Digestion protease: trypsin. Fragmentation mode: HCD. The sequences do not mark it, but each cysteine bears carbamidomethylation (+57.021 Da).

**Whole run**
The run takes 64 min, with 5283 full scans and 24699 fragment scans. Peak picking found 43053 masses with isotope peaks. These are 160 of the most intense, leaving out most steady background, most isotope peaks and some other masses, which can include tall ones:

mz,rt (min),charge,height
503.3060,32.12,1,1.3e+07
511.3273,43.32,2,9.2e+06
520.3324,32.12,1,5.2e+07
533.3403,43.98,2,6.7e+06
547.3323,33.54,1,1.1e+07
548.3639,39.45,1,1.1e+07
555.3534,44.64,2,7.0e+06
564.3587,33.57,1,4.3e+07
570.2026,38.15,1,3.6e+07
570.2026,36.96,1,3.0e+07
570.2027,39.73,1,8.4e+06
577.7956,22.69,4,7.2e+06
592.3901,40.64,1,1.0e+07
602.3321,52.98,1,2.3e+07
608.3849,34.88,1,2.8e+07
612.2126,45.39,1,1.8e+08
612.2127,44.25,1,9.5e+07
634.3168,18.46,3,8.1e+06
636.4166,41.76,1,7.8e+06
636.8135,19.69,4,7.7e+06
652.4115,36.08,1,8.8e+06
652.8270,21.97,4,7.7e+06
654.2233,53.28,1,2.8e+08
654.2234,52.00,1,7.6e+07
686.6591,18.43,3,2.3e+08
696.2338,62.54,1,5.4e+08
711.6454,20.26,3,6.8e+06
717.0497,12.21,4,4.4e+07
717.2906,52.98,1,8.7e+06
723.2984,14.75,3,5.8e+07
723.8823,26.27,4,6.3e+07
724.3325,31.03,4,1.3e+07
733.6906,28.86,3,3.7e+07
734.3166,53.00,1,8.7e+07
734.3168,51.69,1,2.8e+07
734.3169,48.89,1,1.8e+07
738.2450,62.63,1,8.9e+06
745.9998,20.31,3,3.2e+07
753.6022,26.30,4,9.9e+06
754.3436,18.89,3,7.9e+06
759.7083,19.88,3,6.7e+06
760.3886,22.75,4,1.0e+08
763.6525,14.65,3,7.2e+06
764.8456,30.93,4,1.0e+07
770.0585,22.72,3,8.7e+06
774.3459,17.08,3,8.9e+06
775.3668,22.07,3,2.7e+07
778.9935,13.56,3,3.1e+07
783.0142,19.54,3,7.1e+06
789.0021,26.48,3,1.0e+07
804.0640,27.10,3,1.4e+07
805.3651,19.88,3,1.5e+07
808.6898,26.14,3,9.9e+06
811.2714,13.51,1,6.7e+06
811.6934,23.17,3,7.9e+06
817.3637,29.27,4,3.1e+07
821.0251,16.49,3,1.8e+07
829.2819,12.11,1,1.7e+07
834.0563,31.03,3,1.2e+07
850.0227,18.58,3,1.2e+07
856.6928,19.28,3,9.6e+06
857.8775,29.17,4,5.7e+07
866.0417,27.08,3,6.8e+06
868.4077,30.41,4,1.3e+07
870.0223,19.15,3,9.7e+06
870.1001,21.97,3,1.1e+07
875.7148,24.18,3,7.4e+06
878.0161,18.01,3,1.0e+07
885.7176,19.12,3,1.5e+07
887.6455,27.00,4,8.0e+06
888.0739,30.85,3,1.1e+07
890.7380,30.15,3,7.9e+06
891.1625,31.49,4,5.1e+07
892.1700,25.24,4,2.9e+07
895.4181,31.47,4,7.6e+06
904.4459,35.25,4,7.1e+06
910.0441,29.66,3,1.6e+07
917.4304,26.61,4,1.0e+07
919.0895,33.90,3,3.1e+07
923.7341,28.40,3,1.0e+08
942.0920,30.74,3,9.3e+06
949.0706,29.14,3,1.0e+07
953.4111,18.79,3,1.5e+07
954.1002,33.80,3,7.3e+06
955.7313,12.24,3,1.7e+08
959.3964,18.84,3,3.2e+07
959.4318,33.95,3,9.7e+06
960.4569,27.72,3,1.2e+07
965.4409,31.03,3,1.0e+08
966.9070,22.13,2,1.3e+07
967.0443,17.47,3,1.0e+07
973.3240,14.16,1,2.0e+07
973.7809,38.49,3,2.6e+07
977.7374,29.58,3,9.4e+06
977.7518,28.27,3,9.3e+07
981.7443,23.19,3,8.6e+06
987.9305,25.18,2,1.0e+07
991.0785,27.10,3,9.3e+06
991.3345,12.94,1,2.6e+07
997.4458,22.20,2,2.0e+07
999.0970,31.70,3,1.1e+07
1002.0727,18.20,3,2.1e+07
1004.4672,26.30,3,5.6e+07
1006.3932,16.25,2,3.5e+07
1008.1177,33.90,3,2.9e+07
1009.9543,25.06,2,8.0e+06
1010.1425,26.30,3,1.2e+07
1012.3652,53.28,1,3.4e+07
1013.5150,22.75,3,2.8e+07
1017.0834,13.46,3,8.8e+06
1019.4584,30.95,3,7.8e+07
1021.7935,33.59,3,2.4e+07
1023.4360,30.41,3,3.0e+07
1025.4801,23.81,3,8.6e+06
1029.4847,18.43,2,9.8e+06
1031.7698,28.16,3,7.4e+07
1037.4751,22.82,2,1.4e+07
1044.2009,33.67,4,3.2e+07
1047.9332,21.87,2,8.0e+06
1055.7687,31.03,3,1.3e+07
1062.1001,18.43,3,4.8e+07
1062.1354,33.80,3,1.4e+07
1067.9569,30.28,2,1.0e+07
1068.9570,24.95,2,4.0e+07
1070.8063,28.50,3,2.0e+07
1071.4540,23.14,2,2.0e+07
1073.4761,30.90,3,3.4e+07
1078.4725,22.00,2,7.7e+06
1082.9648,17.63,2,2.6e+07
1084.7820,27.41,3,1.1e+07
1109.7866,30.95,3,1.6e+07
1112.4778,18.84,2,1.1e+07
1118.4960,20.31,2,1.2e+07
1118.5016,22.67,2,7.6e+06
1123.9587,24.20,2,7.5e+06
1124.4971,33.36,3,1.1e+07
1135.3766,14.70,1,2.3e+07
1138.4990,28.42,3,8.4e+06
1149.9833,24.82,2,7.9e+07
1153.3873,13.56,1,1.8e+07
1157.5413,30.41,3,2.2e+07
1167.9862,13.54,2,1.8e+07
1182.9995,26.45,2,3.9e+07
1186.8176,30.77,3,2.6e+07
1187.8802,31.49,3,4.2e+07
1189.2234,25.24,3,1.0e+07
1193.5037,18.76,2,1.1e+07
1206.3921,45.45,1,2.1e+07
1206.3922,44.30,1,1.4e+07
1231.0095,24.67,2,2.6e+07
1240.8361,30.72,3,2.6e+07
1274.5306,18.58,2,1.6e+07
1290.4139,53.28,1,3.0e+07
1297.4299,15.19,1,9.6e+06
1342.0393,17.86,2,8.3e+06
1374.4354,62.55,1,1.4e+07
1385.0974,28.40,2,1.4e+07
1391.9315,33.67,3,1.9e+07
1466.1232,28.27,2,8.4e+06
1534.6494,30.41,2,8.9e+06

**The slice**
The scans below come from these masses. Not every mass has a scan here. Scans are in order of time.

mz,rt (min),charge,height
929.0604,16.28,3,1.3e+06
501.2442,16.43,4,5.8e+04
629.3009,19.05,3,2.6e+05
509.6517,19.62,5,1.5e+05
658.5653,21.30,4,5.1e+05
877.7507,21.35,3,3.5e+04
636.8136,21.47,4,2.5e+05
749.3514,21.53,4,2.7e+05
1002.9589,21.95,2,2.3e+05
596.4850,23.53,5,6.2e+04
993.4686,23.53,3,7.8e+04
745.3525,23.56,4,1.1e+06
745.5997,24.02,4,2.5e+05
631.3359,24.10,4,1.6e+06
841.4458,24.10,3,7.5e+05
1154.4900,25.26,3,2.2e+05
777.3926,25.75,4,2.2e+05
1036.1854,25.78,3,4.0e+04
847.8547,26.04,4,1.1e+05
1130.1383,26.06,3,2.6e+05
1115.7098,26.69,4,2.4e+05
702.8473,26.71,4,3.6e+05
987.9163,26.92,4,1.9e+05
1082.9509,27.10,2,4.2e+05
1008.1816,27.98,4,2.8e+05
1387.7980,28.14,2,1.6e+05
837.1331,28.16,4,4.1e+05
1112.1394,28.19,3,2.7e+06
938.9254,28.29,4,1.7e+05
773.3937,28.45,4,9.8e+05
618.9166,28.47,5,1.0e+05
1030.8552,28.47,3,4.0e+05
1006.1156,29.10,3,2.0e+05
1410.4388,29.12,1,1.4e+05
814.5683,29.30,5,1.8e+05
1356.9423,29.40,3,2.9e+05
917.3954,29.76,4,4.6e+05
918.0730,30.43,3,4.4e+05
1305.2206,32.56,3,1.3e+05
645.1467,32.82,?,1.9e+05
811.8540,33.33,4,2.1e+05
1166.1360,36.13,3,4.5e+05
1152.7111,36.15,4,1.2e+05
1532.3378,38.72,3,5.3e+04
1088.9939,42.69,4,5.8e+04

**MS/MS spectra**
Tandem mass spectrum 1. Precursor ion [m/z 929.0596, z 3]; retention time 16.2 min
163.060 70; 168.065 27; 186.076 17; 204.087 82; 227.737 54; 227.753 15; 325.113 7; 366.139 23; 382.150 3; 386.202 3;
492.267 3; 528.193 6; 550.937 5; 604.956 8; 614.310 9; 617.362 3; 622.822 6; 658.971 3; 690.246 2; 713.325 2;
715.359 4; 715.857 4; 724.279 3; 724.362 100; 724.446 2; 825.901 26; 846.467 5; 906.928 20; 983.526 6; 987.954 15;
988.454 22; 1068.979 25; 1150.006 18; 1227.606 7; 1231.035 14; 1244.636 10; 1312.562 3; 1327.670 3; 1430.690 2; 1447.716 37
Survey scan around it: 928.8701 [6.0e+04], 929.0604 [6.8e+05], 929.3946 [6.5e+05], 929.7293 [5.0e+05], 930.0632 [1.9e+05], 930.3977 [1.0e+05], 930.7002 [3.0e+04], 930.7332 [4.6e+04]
Top candidate: FN(HexNAc2Hex7)HTQTIQQK (prob. 90%)
Peak identities: 168.065 (HexNAc-2H2O) | 186.076 (HexNAc-H2O) | 204.087 (HexNAc) | 366.139 (HexHexNAc) | 382.150 (b3-NH3) | 386.202 (y3-NH3) | 492.267 (y8 2+) | 528.193 (Hex2HexNAc) | 550.937 (Y2 3+) | 604.956 (Y3 3+) | 617.362 (y5) | 622.822 (Y0 2+) | 658.971 (Y4 3+) | 724.362 (Y1 2+) | 825.901 (Y2 2+) | 846.467 (y7) | 906.928 (Y3 2+) | 983.526 (y8) | 987.954 (Y4 2+) | 988.454 (Y4 2+ M+1) | 1068.979 (Y5 2+) | 1244.636 (Y0) | 1447.716 (Y1)

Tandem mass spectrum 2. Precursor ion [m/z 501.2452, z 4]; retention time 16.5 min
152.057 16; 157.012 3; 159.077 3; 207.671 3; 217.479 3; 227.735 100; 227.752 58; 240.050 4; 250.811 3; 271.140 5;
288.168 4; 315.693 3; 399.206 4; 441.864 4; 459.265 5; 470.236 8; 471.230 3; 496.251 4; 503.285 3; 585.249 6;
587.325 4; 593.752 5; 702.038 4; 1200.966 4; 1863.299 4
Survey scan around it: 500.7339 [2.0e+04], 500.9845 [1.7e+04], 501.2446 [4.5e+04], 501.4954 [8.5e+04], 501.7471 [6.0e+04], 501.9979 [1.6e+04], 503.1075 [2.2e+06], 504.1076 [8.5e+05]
Top candidate: AAQQAASSSGQGQQAQTPTGK (prob. 60%)
Peak identities: 271.140 (b3) | 399.206 (b4) | 470.236 (b5) | 471.230 (y9-NH3 2+) | 503.285 (y5)

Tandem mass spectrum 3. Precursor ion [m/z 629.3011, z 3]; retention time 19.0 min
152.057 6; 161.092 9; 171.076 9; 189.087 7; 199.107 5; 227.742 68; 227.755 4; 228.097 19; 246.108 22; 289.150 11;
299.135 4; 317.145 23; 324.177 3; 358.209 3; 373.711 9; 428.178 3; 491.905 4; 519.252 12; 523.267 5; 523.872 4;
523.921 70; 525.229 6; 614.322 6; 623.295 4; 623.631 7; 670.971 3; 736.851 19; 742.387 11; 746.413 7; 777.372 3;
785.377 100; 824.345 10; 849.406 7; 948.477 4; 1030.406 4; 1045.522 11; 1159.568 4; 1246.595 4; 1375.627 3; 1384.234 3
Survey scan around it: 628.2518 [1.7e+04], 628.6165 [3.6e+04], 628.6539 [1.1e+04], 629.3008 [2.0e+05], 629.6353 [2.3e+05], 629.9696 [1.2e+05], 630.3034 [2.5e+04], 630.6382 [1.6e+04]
Top candidate: TSGAPPESNPSDVKGEGTR (prob. 99%)
Peak identities: 161.092 (a2) | 171.076 (b2-H2O) | 189.087 (b2) | 228.097 (b3-H2O) | 246.108 (b3) | 289.150 (a4) | 299.135 (b4-H2O) | 317.145 (b4) | 324.177 (y6 2+) | 373.711 (y7 2+) | 428.178 (PESN internal) | 519.252 (y5) | 523.267 (y10 2+) | 525.229 (PPESN internal) | 623.295 (p-H2O 3+) | 623.631 (p-H2O 3+ M+1) | 736.851 (y14 2+) | 746.413 (y7) | 785.377 (y15 2+) | 824.345 (b9-NH3) | 849.406 (y17 2+) | 948.477 (y9) | 1045.522 (y10) | 1159.568 (y11) | 1246.595 (y12)

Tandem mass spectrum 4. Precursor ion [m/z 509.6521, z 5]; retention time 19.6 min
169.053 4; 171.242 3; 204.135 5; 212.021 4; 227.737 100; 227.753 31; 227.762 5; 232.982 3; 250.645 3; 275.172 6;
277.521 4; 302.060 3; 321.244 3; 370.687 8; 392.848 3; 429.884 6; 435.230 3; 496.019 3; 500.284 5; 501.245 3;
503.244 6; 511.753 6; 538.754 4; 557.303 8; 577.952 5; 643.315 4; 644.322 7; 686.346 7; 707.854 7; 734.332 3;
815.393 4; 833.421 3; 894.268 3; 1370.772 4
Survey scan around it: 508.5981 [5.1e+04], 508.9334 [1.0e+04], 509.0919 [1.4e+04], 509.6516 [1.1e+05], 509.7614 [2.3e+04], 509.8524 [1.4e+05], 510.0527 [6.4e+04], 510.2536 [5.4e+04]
Top candidate: TEGHEEKPLPPAQSQTQEGGPAAGK (prob. 90%)
Peak identities: 204.135 (y2) | 250.645 (y6 2+) | 275.172 (y3) | 500.284 (y6) | 501.245 (b14 3+) | 557.303 (y7) | 686.346 (y8) | 707.854 (b13 2+) | 815.393 (b15 2+)

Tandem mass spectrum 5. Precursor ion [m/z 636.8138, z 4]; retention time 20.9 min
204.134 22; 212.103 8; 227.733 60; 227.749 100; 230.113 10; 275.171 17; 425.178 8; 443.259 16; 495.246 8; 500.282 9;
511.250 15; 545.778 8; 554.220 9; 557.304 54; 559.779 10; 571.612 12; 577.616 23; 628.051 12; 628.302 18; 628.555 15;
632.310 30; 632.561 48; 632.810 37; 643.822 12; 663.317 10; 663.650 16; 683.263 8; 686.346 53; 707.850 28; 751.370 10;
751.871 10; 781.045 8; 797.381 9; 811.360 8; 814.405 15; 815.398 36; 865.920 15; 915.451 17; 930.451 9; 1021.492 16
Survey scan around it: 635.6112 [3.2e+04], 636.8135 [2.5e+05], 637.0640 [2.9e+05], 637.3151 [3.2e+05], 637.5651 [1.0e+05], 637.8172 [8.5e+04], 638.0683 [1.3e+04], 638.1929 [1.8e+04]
Same neutral mass as scan 4, at another charge. Shared peaks include that scan's b13 2+, b15 2+, y2, y3, y6, y7 and y8.
Top candidate: TEGHEEKPLPPAQSQTQEGGPAAGK (prob. 99%)
Peak identities: 204.134 (y2) | 212.103 (GGP internal) | 230.113 (QT internal) | 275.171 (y3) | 425.178 (b4) | 443.259 (y5) | 500.282 (y6) | 511.250 (b9 2+) | 554.220 (b5) | 557.304 (y7) | 559.779 (b10 2+) | 577.616 (b16 3+) | 632.310 (p-H2O 4+) | 632.561 (p-NH3 4+) | 632.810 (p-NH3 4+ M+1) | 643.822 (b12 2+) | 663.317 (b18 3+) | 663.650 (b18 3+ M+1) | 683.263 (b6) | 686.346 (y8) | 707.850 (b13 2+) | 751.370 (b14 2+) | 751.871 (b14 2+ M+1) | 781.045 (b23 3+) | 797.381 (y9-NH3) | 811.360 (b7) | 814.405 (y9) | 815.398 (b15 2+) | 865.920 (b16 2+) | 915.451 (y10) | 1021.492 (b9)

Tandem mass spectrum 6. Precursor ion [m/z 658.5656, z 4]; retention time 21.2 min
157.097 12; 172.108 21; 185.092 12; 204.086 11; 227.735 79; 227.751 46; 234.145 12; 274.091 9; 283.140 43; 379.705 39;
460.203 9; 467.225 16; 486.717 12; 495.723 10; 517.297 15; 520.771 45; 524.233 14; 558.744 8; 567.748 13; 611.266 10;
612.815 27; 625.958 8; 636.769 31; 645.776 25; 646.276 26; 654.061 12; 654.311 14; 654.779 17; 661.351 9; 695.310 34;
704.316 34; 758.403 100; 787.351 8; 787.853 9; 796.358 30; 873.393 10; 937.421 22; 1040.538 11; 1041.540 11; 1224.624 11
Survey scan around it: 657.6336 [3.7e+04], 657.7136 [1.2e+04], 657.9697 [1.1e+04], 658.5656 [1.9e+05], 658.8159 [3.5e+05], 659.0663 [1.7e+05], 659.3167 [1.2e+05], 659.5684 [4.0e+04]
Top candidate: GSHAHSGPTSAGSSSVPSPGQPGSPSVSK (prob. 90%)
Peak identities: 157.097 (PS-CO internal) | 185.092 (PS internal) | 234.145 (y2) | 283.140 (PGQ internal) | 379.705 (y8 2+) | 460.203 (b10 2+) | 467.225 (PSPGQ internal) | 486.717 (b11-H2O 2+) | 495.723 (b11 2+) | 517.297 (y5) | 520.771 (y11 2+) | 524.233 (b12 2+) | 558.744 (b13-H2O 2+) | 567.748 (b13 2+) | 611.266 (b14 2+) | 612.815 (y13 2+) | 645.776 (b15-H2O 2+) | 646.276 (b15-H2O 2+ M+1) | 654.061 (p-H2O 4+) | 654.311 (p-NH3 4+) | 654.779 (b15 2+) | 661.351 (y7) | 695.310 (b16-H2O 2+) | 704.316 (b16 2+) | 758.403 (y8) | 787.351 (b18-H2O 2+) | 787.853 (b18-H2O 2+ M+1) | 796.358 (b18 2+) | 873.393 (b20 2+) | 937.421 (b21 2+) | 1040.538 (y11) | 1041.540 (y11 M+1) | 1224.624 (y13)

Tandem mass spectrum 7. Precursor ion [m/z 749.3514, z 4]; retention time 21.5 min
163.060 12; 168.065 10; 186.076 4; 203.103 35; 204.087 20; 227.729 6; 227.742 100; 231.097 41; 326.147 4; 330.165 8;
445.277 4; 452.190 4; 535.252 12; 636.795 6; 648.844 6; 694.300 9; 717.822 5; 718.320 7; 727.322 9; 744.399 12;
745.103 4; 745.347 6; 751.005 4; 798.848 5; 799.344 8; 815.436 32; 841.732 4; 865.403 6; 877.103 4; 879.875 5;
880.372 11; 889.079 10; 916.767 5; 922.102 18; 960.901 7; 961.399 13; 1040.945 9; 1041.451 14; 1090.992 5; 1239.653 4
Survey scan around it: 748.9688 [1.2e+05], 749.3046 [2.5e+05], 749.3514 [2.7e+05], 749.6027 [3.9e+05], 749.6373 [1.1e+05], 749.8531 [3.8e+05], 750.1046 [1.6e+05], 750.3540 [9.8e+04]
Top candidate: TEVAAGDHPTDAEM(ox)KGEPNNVAGNQAQVK (prob. 90%)
Peak identities: 203.103 (a2) | 231.097 (b2) | 326.147 (PNN internal) | 330.165 (b3) | 445.277 (y4) | 694.300 (b20 3+) | 727.322 (b21 3+) | 744.399 (y7) | 751.005 (b22 3+) | 815.436 (y8) | 865.403 (y25 3+) | 889.079 (y26 3+) | 922.102 (y27 3+) | 1040.945 (b20 2+) | 1041.451 (b20 2+ M+1) | 1239.653 (y12)

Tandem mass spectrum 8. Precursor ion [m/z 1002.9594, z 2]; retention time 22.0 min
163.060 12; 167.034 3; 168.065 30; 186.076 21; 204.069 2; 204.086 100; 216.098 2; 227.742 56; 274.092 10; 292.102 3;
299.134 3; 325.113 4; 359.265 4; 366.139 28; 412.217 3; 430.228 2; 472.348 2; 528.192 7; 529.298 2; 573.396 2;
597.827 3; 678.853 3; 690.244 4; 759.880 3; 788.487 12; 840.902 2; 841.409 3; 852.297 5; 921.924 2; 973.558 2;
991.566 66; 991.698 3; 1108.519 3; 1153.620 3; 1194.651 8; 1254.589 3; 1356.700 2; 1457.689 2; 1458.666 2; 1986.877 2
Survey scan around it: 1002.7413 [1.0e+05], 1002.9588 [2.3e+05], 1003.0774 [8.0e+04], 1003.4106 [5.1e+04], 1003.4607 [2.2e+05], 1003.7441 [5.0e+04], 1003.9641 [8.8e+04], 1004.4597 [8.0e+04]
Top candidate: NTTIVLK carrying about 1216 Da of N-glycan of unsettled composition (prob. 90%)
Peak identities: 168.065 (HexNAc-2H2O) | 186.076 (HexNAc-H2O) | 204.086 (HexNAc) | 216.098 (b2) | 299.134 (b3-H2O) | 359.265 (y3) | 366.139 (HexHexNAc) | 412.217 (b4-H2O) | 430.228 (b4) | 472.348 (y4) | 528.192 (Hex2HexNAc) | 529.298 (b5) | 573.396 (y5) | 597.827 (Y2 2+) | 678.853 (Y3 2+) | 759.880 (Y4 2+) | 788.487 (Y0) | 840.902 (Y5 2+) | 841.409 (Y5 2+ M+1) | 991.566 (Y1) | 1194.651 (Y2) | 1356.700 (Y3)

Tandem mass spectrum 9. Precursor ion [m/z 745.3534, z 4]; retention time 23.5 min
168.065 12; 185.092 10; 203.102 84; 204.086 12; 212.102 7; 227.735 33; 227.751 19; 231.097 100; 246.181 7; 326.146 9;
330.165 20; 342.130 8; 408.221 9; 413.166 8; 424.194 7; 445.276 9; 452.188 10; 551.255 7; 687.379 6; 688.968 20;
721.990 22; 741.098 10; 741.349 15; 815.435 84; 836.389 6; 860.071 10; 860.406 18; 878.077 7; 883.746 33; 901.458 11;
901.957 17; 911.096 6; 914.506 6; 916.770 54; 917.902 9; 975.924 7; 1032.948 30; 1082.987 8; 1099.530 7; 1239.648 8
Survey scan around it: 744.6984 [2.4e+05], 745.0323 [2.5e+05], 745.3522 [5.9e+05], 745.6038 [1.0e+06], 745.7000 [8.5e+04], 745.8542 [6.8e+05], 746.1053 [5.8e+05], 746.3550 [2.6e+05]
Compared with scan 7, this peptide measures about 15.99 Da lighter. The peaks in common include that scan's b2, b3, y4, y8 and y12. Moved by the same mass, divided by the ion's charge: that scan's b20 2+ to 1032.948, b20 3+ to 688.968, b21 3+ to 721.990, y25 3+ to 860.071, y26 3+ to 883.746.
Top candidate: TEVAAGDHPTDAEMKGEPNNVAGNQAQVK (prob. 90%)
Peak identities: 203.102 (a2) | 212.102 (PN internal) | 231.097 (b2) | 246.181 (y2) | 326.146 (PNN internal) | 330.165 (b3) | 408.221 (y8 2+) | 445.276 (y4) | 687.379 (y6) | 688.968 (b20 3+) | 721.990 (b21 3+) | 741.098 (p-NH3 4+) | 741.349 (p-NH3 4+ M+1) | 815.435 (y8) | 836.389 (y24 3+) | 860.071 (y25 3+) | 860.406 (y25 3+ M+1) | 883.746 (y26 3+) | 914.506 (y9) | 916.770 (y27 3+) | 975.924 (b19 2+) | 1032.948 (b20 2+) | 1099.530 (y21 2+) | 1239.648 (y12)

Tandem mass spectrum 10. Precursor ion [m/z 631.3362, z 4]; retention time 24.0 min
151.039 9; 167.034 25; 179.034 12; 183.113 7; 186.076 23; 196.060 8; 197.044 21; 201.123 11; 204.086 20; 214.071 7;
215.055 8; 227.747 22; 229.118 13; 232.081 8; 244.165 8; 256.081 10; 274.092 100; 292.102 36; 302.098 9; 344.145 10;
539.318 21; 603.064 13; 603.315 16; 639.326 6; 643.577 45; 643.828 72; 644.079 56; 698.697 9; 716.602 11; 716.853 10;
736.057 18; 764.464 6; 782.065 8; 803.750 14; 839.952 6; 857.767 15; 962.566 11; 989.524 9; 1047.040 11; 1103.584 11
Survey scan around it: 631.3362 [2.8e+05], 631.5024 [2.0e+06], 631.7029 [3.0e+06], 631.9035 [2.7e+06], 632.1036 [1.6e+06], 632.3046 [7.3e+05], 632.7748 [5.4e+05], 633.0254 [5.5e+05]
Top candidate: not identified

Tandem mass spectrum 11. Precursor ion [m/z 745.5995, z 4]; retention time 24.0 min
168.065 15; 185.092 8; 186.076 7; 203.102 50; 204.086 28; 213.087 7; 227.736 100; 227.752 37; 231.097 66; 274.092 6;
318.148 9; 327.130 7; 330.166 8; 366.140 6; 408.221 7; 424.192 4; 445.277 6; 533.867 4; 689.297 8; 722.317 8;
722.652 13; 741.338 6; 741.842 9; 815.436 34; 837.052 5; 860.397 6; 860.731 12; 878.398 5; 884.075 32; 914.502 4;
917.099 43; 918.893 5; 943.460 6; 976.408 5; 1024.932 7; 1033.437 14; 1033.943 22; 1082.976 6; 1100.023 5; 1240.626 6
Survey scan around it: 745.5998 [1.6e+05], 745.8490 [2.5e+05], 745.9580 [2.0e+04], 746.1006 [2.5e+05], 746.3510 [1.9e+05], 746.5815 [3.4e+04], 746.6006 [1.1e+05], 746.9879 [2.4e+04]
Top candidate: TEVAAGDHPTDAEMKGEPN(deam)NVAGNQAQVK (prob. 45%); TEVAAGDHPTDAEMKGEPNN(deam)VAGNQAQVK (prob. 40%)
Peak identities (first sequence): 203.102 (a2) | 213.087 (b2-H2O) | 231.097 (b2) | 327.130 (PN(deam)N internal) | 330.166 (b3) | 408.221 (y8 2+) | 445.277 (y4) | 689.297 (b20 3+) | 722.317 (b21 3+) | 722.652 (b21 3+ M+1) | 741.338 (p-NH3 4+) | 815.436 (y8) | 860.397 (y25 3+) | 860.731 (y25 3+ M+1) | 878.398 (b9) | 884.075 (y26 3+) | 914.502 (y9) | 917.099 (y27 3+) | 943.460 (y18 2+) | 1024.932 (b20-NH3 2+) | 1033.437 (b20 2+) | 1033.943 (b20 2+ M+1) | 1082.976 (b21 2+) | 1100.023 (y21 2+) | 1240.626 (y12)

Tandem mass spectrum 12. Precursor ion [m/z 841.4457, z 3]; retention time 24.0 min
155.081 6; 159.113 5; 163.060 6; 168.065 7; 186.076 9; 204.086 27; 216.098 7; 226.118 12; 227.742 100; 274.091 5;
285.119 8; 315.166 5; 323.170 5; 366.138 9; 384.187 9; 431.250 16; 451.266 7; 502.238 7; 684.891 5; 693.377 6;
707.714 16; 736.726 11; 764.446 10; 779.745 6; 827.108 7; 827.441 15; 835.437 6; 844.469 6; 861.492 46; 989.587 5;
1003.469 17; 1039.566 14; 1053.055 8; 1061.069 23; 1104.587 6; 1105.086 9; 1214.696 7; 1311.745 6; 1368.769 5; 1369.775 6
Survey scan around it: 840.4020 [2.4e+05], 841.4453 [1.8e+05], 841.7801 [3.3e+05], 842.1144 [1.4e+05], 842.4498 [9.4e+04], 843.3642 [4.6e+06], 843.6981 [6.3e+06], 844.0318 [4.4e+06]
Top candidate: VSGASPGGQQR(cit)QGPPQKPPGPAGPIR (prob. 60%); VSGASPGGQQRQ(deam)GPPQKPPGPAGPIR (prob. 10%); VSGASPGGQQ(deam)RQGPPQKPPGPAGPIR (prob. 10%); VSGASPGGQ(deam)QRQGPPQKPPGPAGPIR (prob. 10%)
Peak identities (first sequence): 159.113 (a2) | 216.098 (SGA internal) | 226.118 (b3-H2O) | 315.166 (b4) | 323.170 (PPQ internal) | 384.187 (b5-H2O) | 431.250 (y9 2+) | 451.266 (PPQK internal) | 684.891 (y14 2+) | 764.446 (y8) | 835.437 (p-H2O 3+) | 844.469 (y9-NH3) | 861.492 (y9) | 989.587 (y10) | 1061.069 (y21 2+) | 1104.587 (y22 2+) | 1105.086 (y22 2+ M+1) | 1214.696 (y12) | 1311.745 (y13) | 1368.769 (y14) | 1369.775 (y14 M+1)

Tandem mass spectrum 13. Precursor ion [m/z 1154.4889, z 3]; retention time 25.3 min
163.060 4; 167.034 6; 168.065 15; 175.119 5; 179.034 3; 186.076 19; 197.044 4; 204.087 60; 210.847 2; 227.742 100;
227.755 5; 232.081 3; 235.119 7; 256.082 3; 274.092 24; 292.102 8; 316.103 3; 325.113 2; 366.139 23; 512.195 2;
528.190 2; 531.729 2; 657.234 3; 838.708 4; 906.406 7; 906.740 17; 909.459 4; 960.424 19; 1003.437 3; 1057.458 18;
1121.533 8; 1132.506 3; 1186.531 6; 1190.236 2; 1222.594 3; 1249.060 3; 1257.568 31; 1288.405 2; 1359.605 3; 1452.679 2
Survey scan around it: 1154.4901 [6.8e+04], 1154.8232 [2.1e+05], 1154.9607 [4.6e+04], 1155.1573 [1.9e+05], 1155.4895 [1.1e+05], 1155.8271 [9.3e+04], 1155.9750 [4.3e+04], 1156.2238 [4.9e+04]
Top candidate: none found

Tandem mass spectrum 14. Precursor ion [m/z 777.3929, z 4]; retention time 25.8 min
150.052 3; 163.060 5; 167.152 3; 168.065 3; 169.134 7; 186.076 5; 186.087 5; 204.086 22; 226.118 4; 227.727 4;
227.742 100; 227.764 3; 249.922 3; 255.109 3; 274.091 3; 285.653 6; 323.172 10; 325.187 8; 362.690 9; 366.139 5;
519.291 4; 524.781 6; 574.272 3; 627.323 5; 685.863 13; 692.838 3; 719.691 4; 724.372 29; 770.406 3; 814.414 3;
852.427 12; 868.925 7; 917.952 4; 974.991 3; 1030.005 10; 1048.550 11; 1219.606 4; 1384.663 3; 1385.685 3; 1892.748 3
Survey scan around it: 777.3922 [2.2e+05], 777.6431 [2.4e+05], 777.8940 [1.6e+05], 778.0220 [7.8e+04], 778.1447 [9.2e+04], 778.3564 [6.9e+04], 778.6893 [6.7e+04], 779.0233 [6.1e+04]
Top candidate: ANSVQASRPAPASM(ox)PSPAPPQPVQPGPPGGSR (prob. 90%)
Peak identities: 186.087 (b2) | 255.109 (b3-H2O) | 285.653 (y6 2+) | 323.172 (PPQ internal) | 325.187 (QPV internal) | 362.690 (y8 2+) | 519.291 (PPQPV internal) | 524.781 (y11 2+) | 627.323 (y7) | 685.863 (y14 2+) | 692.838 (b14 2+) | 724.372 (y8) | 814.414 (b8) | 852.427 (y9) | 868.925 (b18 2+) | 1030.005 (b21 2+) | 1048.550 (y11) | 1219.606 (b13-H2O) | 1384.663 (b14) | 1385.685 (b29-H2O 2+)

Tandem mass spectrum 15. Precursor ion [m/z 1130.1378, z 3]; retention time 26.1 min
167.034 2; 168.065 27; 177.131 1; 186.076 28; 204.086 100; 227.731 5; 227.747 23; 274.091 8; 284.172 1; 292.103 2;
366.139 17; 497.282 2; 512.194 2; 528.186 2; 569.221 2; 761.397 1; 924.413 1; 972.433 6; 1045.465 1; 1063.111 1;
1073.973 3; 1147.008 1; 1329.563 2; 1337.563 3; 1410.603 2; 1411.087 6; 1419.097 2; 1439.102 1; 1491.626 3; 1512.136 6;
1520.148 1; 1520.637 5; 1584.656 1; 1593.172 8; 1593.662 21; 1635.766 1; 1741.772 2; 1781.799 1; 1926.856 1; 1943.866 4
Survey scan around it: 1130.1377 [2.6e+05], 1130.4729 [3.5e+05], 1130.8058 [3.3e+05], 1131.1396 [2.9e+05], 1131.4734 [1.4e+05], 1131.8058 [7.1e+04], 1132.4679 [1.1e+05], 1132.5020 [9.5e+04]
Top candidate: LPCTFNSCYTVNHK with an N-glycan of about 1648 Da, composition not settled (prob. 90%)
Peak identities: 168.065 (HexNAc-2H2O) | 186.076 (HexNAc-H2O) | 204.086 (HexNAc) | 284.172 (y2) | 366.139 (HexHexNAc) | 497.282 (y4) | 512.194 (HexHexNAcFuc) | 528.186 (Hex2HexNAc) | 761.397 (y6) | 972.433 (Y1 2+) | 1045.465 (Y1+Fuc 2+) | 1073.973 (Y2 2+) | 1147.008 (Y2+Fuc 2+) | 1943.866 (Y1)

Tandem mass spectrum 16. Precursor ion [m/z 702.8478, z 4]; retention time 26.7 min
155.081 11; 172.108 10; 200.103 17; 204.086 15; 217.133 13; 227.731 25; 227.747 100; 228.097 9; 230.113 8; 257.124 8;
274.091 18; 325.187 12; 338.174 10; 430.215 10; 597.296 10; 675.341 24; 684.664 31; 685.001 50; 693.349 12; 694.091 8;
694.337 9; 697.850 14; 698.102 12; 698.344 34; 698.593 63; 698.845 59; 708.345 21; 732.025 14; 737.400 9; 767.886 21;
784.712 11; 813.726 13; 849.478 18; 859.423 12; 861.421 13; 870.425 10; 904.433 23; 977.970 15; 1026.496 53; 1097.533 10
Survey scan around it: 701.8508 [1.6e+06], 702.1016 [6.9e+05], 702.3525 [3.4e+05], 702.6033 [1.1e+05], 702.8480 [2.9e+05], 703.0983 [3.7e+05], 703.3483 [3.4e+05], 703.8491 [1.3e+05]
Top candidate: QAGLSSAAAPFSADSPRPTHPSPQSSTR (prob. 90%)
Peak identities: 172.108 (a2) | 200.103 (b2) | 230.113 (SAA internal) | 257.124 (b3) | 338.174 (y6 2+) | 430.215 (y8 2+) | 597.296 (b7-H2O) | 675.341 (y6) | 684.664 (y19 3+) | 685.001 (y19 3+ M+1) | 698.344 (p-H2O 4+) | 698.593 (p-NH3 4+) | 698.845 (p-NH3 4+ M+1) | 708.345 (y20 3+) | 732.025 (y21 3+) | 767.886 (y14 2+) | 784.712 (y23 3+) | 813.726 (y24 3+) | 859.423 (y8) | 870.425 (y26 3+) | 904.433 (y17 2+) | 977.970 (y18 2+) | 1026.496 (y19 2+) | 1097.533 (y10)

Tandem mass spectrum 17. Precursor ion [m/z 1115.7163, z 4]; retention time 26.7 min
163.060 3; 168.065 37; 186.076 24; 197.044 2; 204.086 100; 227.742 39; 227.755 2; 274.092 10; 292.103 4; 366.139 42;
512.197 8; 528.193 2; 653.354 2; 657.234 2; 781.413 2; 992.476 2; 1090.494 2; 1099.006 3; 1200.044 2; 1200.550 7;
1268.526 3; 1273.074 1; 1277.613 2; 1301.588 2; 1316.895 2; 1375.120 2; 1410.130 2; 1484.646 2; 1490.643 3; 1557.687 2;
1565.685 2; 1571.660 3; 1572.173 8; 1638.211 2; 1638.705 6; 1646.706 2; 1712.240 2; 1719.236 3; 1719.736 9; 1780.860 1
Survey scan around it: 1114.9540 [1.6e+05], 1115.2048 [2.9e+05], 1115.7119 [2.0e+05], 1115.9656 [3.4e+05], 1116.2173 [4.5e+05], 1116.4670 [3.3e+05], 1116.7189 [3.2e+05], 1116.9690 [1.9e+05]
Top candidate: not identified

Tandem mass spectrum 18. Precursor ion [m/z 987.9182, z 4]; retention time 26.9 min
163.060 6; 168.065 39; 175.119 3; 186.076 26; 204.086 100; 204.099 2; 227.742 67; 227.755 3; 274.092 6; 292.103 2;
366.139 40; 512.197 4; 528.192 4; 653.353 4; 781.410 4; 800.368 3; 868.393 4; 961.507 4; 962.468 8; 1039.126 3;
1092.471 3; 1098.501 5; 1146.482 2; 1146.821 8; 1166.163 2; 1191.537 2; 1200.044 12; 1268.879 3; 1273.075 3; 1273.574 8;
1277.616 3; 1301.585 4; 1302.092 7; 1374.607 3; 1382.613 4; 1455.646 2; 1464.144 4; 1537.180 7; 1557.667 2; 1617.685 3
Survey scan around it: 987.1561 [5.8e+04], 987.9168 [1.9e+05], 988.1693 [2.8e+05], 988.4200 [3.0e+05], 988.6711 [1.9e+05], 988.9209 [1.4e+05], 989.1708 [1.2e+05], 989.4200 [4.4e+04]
Top candidate: SQTNLTNCPFHDQPHLMR with an N-glycan of about 1753 Da, composition not settled (prob. 90%)
Peak identities: 168.065 (HexNAc-2H2O) | 175.119 (y1) | 186.076 (HexNAc-H2O) | 204.086 (HexNAc) | 366.139 (HexHexNAc) | 512.197 (HexHexNAcFuc) | 528.192 (Hex2HexNAc) | 653.353 (y5) | 781.410 (y6) | 800.368 (Y1 3+) | 1098.501 (Y0 2+) | 1146.482 (b10-NH3) | 1200.044 (Y1 2+) | 1273.075 (Y1+Fuc 2+) | 1273.574 (Y1+Fuc 2+ M+1) | 1277.616 (y10) | 1301.585 (Y2 2+) | 1302.092 (Y2 2+ M+1) | 1374.607 (Y2+Fuc 2+) | 1382.613 (Y3 2+)

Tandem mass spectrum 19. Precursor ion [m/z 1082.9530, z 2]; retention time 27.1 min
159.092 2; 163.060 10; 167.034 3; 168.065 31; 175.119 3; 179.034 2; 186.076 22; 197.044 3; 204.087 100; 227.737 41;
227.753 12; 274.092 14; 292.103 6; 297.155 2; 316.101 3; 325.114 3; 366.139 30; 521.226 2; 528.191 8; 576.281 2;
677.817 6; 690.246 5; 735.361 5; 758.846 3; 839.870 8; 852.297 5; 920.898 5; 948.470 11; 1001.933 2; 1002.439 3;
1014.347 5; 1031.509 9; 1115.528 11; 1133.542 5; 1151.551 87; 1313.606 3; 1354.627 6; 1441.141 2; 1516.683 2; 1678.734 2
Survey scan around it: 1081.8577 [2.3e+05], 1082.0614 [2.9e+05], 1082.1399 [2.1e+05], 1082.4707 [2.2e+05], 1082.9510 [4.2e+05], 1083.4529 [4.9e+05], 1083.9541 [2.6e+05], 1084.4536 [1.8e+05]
Top candidate: NVTLWCR, glycosylated (about 1216 Da of glycan, composition uncertain) (prob. 90%)
Peak identities: 159.092 (Imm-W) | 168.065 (HexNAc-2H2O) | 175.119 (y1) | 186.076 (HexNAc-H2O) | 204.087 (HexNAc) | 297.155 (b3-H2O) | 366.139 (HexHexNAc) | 521.226 (y3) | 528.191 (Hex2HexNAc) | 576.281 (Y1 2+) | 677.817 (Y2 2+) | 735.361 (y5) | 758.846 (Y3 2+) | 839.870 (Y4 2+) | 920.898 (Y5 2+) | 948.470 (Y0) | 1151.551 (Y1) | 1354.627 (Y2) | 1516.683 (Y3) | 1678.734 (Y4)

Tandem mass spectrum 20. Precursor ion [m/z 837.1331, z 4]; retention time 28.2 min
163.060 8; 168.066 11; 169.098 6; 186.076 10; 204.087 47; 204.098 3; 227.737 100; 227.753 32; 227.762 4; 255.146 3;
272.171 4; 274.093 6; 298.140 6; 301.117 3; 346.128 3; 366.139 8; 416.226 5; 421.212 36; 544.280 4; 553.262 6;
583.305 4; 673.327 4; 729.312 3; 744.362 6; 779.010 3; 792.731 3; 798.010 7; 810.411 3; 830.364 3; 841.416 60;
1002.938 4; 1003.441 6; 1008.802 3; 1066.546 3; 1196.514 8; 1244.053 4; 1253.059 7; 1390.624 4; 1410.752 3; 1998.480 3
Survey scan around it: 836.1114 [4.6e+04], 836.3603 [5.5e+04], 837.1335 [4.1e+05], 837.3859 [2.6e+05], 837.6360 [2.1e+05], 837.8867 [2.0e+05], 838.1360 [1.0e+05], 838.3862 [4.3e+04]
Top candidate: VSEEAESQQWDTSKGDQVSQN(deam)GLPAEQGSPR (prob. 80%)
Peak identities: 169.098 (b2-H2O) | 255.146 (y2-NH3) | 272.171 (y2) | 298.140 (b3-H2O) | 301.117 (GDQ internal) | 416.226 (y4) | 421.212 (y8 2+) | 544.280 (y5) | 673.327 (y6) | 744.362 (y7) | 841.416 (y8) | 1002.938 (b18 2+) | 1003.441 (b18 2+ M+1) | 1196.514 (b22 2+) | 1244.053 (b23-H2O 2+) | 1253.059 (b23 2+)

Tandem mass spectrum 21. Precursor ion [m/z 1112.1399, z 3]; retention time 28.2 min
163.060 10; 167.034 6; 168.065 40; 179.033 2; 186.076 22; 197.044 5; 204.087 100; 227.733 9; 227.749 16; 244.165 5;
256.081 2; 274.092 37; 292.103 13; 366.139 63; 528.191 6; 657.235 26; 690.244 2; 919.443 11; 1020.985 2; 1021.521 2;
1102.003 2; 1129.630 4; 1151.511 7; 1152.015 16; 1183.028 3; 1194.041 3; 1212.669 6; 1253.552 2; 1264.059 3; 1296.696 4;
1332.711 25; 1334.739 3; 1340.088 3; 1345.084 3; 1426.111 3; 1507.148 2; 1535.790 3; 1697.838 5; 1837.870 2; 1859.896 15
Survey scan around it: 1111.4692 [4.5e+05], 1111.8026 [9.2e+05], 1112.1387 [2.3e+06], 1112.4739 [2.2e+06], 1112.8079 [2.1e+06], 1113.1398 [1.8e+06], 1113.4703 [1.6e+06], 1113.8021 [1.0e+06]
Top candidate: unassigned

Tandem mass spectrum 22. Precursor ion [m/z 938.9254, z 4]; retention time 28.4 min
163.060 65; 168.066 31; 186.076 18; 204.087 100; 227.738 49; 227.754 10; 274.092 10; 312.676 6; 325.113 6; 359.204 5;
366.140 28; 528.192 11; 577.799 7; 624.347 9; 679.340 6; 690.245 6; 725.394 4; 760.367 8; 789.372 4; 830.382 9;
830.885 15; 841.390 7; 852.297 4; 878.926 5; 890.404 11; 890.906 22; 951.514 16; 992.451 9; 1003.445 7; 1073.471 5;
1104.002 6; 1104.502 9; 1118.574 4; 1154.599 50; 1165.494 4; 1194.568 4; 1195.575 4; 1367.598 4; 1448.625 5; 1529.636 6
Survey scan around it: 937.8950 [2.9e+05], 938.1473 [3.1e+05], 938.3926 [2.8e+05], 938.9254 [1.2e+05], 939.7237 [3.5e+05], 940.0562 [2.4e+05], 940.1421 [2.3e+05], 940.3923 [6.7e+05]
Top candidate: LAEGEEEKPEPDGSSEESISTVEEPENETPPAPSR (prob. 60%)
Peak identities: 312.676 (y6 2+) | 359.204 (y3) | 624.347 (y6) | 725.394 (y7) | 1194.568 (y11) | 1195.575 (y11 M+1)

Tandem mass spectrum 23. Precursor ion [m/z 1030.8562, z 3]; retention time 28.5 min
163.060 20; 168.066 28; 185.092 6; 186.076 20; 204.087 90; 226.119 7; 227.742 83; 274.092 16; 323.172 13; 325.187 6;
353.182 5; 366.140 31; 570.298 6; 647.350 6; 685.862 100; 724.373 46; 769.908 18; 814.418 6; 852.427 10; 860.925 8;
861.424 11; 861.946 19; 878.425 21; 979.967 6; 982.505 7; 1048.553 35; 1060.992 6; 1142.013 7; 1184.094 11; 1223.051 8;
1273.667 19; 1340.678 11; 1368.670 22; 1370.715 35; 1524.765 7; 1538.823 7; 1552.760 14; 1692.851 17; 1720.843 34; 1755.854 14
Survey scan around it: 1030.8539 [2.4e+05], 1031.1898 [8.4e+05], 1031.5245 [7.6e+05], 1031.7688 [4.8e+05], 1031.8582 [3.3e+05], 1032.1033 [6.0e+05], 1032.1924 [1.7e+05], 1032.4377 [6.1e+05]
Compared with scan 14, this peptide measures about 16.00 Da lighter. The peaks in common include scan 14's b8, y8, y9, y11 and y14 2+. Moved by the same mass, divided by the ion's charge: that scan's b14 to 1368.670, b18 2+ to 860.925.
Top candidate: ANSVQASRPAPASMPSPAPPQPVQPGPPGGSR (prob. 90%)
Peak identities: 185.092 (PS internal) | 226.119 (PQ internal) | 323.172 (PPQ internal) | 325.187 (QPV internal) | 353.182 (PSPA internal) | 570.298 (y6) | 647.350 (PPQPVQ internal) | 685.862 (y14 2+) | 724.373 (y8) | 769.908 (y16 2+) | 814.418 (b8) | 852.427 (y9) | 860.925 (b18 2+) | 861.424 (b18 2+ M+1) | 861.946 (y18 2+) | 982.505 (b10) | 1048.553 (y11) | 1184.094 (b24 2+) | 1273.667 (y13) | 1340.678 (a14) | 1368.670 (b14) | 1370.715 (y14) | 1524.765 (a16) | 1538.823 (y16) | 1552.760 (b16) | 1692.851 (a18) | 1720.843 (b18)

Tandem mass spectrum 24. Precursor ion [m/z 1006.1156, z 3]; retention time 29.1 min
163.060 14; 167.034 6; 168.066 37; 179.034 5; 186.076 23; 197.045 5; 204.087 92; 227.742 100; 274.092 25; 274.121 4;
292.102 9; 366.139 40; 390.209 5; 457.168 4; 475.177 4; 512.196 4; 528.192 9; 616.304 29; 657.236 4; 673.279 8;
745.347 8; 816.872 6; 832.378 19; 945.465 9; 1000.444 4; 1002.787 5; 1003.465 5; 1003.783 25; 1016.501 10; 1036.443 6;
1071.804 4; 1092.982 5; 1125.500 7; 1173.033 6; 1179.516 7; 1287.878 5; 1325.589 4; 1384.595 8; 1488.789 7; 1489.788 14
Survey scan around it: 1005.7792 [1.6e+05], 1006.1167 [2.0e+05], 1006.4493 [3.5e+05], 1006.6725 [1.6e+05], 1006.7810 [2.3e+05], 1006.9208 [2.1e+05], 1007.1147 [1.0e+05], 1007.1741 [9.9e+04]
Top candidate: GDGGSTPTPGDSLQNPDTSSEALSEPESQR (prob. 90%)
Peak identities: 390.209 (y3) | 457.168 (b6-H2O) | 475.177 (b6) | 616.304 (y5) | 673.279 (b8) | 745.347 (y6) | 816.872 (y15 2+) | 832.378 (y7) | 945.465 (y8) | 1000.444 (p-NH3 3+) | 1016.501 (y9) | 1384.595 (b15)

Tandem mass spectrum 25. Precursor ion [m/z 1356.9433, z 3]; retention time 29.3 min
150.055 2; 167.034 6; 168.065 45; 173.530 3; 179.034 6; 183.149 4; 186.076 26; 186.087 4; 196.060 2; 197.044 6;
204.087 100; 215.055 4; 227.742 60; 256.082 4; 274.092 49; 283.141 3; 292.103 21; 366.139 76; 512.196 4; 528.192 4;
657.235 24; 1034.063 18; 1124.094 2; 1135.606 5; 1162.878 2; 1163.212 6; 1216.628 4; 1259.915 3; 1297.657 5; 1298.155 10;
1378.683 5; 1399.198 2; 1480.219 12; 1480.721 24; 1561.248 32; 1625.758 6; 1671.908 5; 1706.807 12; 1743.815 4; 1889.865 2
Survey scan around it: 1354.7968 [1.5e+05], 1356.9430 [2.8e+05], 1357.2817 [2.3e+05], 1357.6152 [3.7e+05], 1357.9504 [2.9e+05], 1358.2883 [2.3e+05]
Top candidate: unassigned

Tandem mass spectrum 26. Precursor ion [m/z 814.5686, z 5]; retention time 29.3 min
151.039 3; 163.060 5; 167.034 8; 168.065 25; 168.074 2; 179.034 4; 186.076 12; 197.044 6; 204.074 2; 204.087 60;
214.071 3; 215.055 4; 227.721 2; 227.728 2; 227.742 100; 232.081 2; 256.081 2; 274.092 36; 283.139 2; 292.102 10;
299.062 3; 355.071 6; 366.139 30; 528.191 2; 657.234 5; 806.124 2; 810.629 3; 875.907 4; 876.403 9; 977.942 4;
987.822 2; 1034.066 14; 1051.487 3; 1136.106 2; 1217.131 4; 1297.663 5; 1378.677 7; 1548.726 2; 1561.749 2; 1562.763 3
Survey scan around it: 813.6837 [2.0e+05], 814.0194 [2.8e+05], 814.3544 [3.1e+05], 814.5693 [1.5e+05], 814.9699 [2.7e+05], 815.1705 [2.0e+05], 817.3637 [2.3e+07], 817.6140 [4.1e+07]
Top candidate: no reliable match

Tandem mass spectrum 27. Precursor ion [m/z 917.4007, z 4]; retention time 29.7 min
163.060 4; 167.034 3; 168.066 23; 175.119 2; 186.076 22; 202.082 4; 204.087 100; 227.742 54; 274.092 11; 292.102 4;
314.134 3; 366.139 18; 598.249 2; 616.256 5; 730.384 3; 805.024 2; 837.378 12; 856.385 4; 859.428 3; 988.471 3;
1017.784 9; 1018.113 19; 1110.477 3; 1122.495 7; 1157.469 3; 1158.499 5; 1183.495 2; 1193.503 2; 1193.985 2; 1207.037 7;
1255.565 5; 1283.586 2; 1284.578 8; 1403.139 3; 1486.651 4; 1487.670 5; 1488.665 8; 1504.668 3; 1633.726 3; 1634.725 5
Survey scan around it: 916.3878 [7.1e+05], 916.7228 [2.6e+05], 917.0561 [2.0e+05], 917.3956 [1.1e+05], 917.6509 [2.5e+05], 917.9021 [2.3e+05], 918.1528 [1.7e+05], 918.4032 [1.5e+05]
Top candidate: NSTPSEPDSGQGPPPEEEEGEEEAAKEEAEAQGVR (prob. 90%)
Peak identities: 175.119 (y1) | 202.082 (b2) | 598.249 (b6-H2O) | 616.256 (b6) | 730.384 (y7) | 805.024 (y22 3+) | 837.378 (y23 3+) | 856.385 (y24 3+) | 859.428 (y8) | 988.471 (y9) | 1017.784 (y29 3+) | 1018.113 (y29 3+ M+1) | 1157.469 (b12) | 1158.499 (y21 2+) | 1207.037 (y22 2+) | 1255.565 (y23 2+)

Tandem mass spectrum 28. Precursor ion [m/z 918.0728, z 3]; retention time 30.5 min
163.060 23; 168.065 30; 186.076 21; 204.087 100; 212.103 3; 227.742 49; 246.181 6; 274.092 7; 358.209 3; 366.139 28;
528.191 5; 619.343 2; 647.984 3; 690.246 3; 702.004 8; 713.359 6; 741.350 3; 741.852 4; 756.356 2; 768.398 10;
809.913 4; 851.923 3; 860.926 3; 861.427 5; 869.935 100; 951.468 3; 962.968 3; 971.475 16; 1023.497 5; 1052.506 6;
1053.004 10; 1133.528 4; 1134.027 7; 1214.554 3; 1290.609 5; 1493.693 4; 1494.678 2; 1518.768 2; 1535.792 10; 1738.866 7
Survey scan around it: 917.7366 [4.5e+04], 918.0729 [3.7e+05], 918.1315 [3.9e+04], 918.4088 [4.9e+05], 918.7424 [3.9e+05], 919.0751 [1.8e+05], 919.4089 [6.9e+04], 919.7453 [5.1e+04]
Top candidate: no reliable match

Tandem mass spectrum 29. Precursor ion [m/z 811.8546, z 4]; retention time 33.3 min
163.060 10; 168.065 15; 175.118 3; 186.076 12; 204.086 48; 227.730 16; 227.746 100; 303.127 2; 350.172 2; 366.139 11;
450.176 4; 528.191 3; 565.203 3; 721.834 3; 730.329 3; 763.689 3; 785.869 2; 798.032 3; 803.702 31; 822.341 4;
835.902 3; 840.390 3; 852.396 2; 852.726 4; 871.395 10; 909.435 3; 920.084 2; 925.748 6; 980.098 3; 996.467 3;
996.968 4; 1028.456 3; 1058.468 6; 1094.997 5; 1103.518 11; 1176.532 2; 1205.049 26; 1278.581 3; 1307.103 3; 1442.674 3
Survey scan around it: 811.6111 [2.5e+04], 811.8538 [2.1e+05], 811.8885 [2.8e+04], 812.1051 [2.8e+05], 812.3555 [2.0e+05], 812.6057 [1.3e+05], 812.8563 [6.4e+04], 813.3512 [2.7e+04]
Top candidate: TN(HexNAc2Hex3Fuc1)SSFVQGLVDHVKEDCDR (prob. 90%)
Peak identities: 168.065 (HexNAc-2H2O) | 175.118 (y1) | 186.076 (HexNAc-H2O) | 204.086 (HexNAc) | 303.127 (b3) | 366.139 (HexHexNAc) | 450.176 (y3) | 528.191 (Hex2HexNAc) | 565.203 (y4) | 721.834 (y12 2+) | 785.869 (y13 2+) | 803.702 (Y1 3+) | 822.341 (y6) | 852.396 (Y1+Fuc 3+) | 852.726 (Y1+Fuc 3+ M+1) | 871.395 (Y2 3+) | 920.084 (Y2+Fuc 3+) | 1058.468 (y8) | 1103.518 (Y0 2+) | 1205.049 (Y1 2+) | 1442.674 (y12)

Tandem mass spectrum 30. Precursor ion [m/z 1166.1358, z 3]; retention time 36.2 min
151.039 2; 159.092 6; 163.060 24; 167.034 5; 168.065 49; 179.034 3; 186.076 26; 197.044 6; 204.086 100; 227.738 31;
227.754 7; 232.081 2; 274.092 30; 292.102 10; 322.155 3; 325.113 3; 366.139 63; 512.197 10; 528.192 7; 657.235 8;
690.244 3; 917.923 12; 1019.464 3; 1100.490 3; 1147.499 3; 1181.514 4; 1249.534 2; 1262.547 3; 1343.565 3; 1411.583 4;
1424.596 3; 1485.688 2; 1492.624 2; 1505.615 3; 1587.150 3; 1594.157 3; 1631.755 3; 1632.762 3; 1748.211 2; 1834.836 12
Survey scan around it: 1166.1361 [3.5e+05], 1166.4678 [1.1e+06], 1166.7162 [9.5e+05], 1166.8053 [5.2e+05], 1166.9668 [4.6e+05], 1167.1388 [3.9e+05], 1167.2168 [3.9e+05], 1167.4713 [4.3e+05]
Top candidate: unidentified

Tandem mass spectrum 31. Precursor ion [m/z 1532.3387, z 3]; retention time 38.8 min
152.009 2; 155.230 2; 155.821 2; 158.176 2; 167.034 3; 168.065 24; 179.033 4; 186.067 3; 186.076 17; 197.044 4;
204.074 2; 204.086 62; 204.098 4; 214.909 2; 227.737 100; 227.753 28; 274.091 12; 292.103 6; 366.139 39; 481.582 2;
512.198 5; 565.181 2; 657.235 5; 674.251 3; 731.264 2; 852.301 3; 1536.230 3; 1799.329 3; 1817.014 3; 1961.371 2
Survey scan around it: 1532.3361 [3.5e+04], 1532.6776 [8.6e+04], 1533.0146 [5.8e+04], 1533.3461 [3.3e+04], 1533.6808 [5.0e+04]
Top candidate: no reliable match

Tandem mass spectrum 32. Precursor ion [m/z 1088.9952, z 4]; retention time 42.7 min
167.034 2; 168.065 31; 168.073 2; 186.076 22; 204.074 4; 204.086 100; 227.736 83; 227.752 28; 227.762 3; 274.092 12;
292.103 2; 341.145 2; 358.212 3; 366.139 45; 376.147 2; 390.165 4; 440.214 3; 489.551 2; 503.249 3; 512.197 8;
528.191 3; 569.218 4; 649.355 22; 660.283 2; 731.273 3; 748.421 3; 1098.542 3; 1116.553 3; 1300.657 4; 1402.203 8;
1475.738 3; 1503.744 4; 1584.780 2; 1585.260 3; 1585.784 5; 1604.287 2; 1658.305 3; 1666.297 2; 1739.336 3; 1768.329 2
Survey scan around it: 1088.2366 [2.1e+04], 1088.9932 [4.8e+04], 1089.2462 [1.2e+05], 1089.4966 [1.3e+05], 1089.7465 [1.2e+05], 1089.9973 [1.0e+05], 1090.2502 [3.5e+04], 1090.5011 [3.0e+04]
Top candidate: none found

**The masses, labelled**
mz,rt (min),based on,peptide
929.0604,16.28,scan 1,FN(HexNAc2Hex7)HTQTIQQK
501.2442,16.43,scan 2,AAQQAASSSGQGQQAQTPTGK (uncertain)
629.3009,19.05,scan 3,TSGAPPESNPSDVKGEGTR
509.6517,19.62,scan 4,TEGHEEKPLPPAQSQTQEGGPAAGK
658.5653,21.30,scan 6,GSHAHSGPTSAGSSSVPSPGQPGSPSVSK
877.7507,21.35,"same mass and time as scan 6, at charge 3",GSHAHSGPTSAGSSSVPSPGQPGSPSVSK
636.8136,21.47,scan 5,TEGHEEKPLPPAQSQTQEGGPAAGK
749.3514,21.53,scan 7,TEVAAGDHPTDAEM(ox)KGEPNNVAGNQAQVK
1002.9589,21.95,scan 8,"NTTIVLK, glycosylated (about 1216 Da of glycan, composition uncertain)"
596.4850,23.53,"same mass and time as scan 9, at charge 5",TEVAAGDHPTDAEMKGEPNNVAGNQAQVK
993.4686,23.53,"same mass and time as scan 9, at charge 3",TEVAAGDHPTDAEMKGEPNNVAGNQAQVK
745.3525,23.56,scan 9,TEVAAGDHPTDAEMKGEPNNVAGNQAQVK
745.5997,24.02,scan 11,TEVAAGDHPTDAEMKGEPN(deam)NVAGNQAQVK (site uncertain)
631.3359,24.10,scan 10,not assigned
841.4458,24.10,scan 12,VSGASPGGQQR(cit)QGPPQKPPGPAGPIR (site uncertain)
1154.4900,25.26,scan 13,not assigned
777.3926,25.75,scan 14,ANSVQASRPAPASM(ox)PSPAPPQPVQPGPPGGSR
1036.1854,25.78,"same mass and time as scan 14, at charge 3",ANSVQASRPAPASM(ox)PSPAPPQPVQPGPPGGSR
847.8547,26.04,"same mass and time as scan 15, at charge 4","LPCTFNSCYTVNHK with an N-glycan of about 1648 Da, composition not settled"
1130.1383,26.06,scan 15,LPCTFNSCYTVNHK plus an N-glycan near 1648 Da; its composition is open
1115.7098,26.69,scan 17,not assigned
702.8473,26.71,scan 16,QAGLSSAAAPFSADSPRPTHPSPQSSTR
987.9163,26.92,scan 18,SQTNLTNCPFHDQPHLMR carrying about 1753 Da of N-glycan of unsettled composition
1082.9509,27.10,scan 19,"NVTLWCR with an N-glycan of about 1216 Da, composition not settled"
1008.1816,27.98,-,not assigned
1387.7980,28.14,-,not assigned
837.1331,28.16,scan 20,VSEEAESQQWDTSKGDQVSQN(deam)GLPAEQGSPR (uncertain)
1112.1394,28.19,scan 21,not assigned
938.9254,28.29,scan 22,LAEGEEEKPEPDGSSEESISTVEEPENETPPAPSR (uncertain)
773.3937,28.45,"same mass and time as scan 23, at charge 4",ANSVQASRPAPASMPSPAPPQPVQPGPPGGSR
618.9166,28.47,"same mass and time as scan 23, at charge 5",ANSVQASRPAPASMPSPAPPQPVQPGPPGGSR
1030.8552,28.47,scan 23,ANSVQASRPAPASMPSPAPPQPVQPGPPGGSR
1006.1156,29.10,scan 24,GDGGSTPTPGDSLQNPDTSSEALSEPESQR
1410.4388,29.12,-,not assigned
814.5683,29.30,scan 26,not assigned
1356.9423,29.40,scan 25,not assigned
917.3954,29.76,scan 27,NSTPSEPDSGQGPPPEEEEGEEEAAKEEAEAQGVR
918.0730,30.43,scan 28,not assigned
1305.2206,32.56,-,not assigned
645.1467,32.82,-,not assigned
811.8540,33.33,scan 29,TN(HexNAc2Hex3Fuc1)SSFVQGLVDHVKEDCDR
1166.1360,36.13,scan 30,not assigned
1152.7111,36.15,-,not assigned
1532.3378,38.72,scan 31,not assigned
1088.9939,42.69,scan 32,not assigned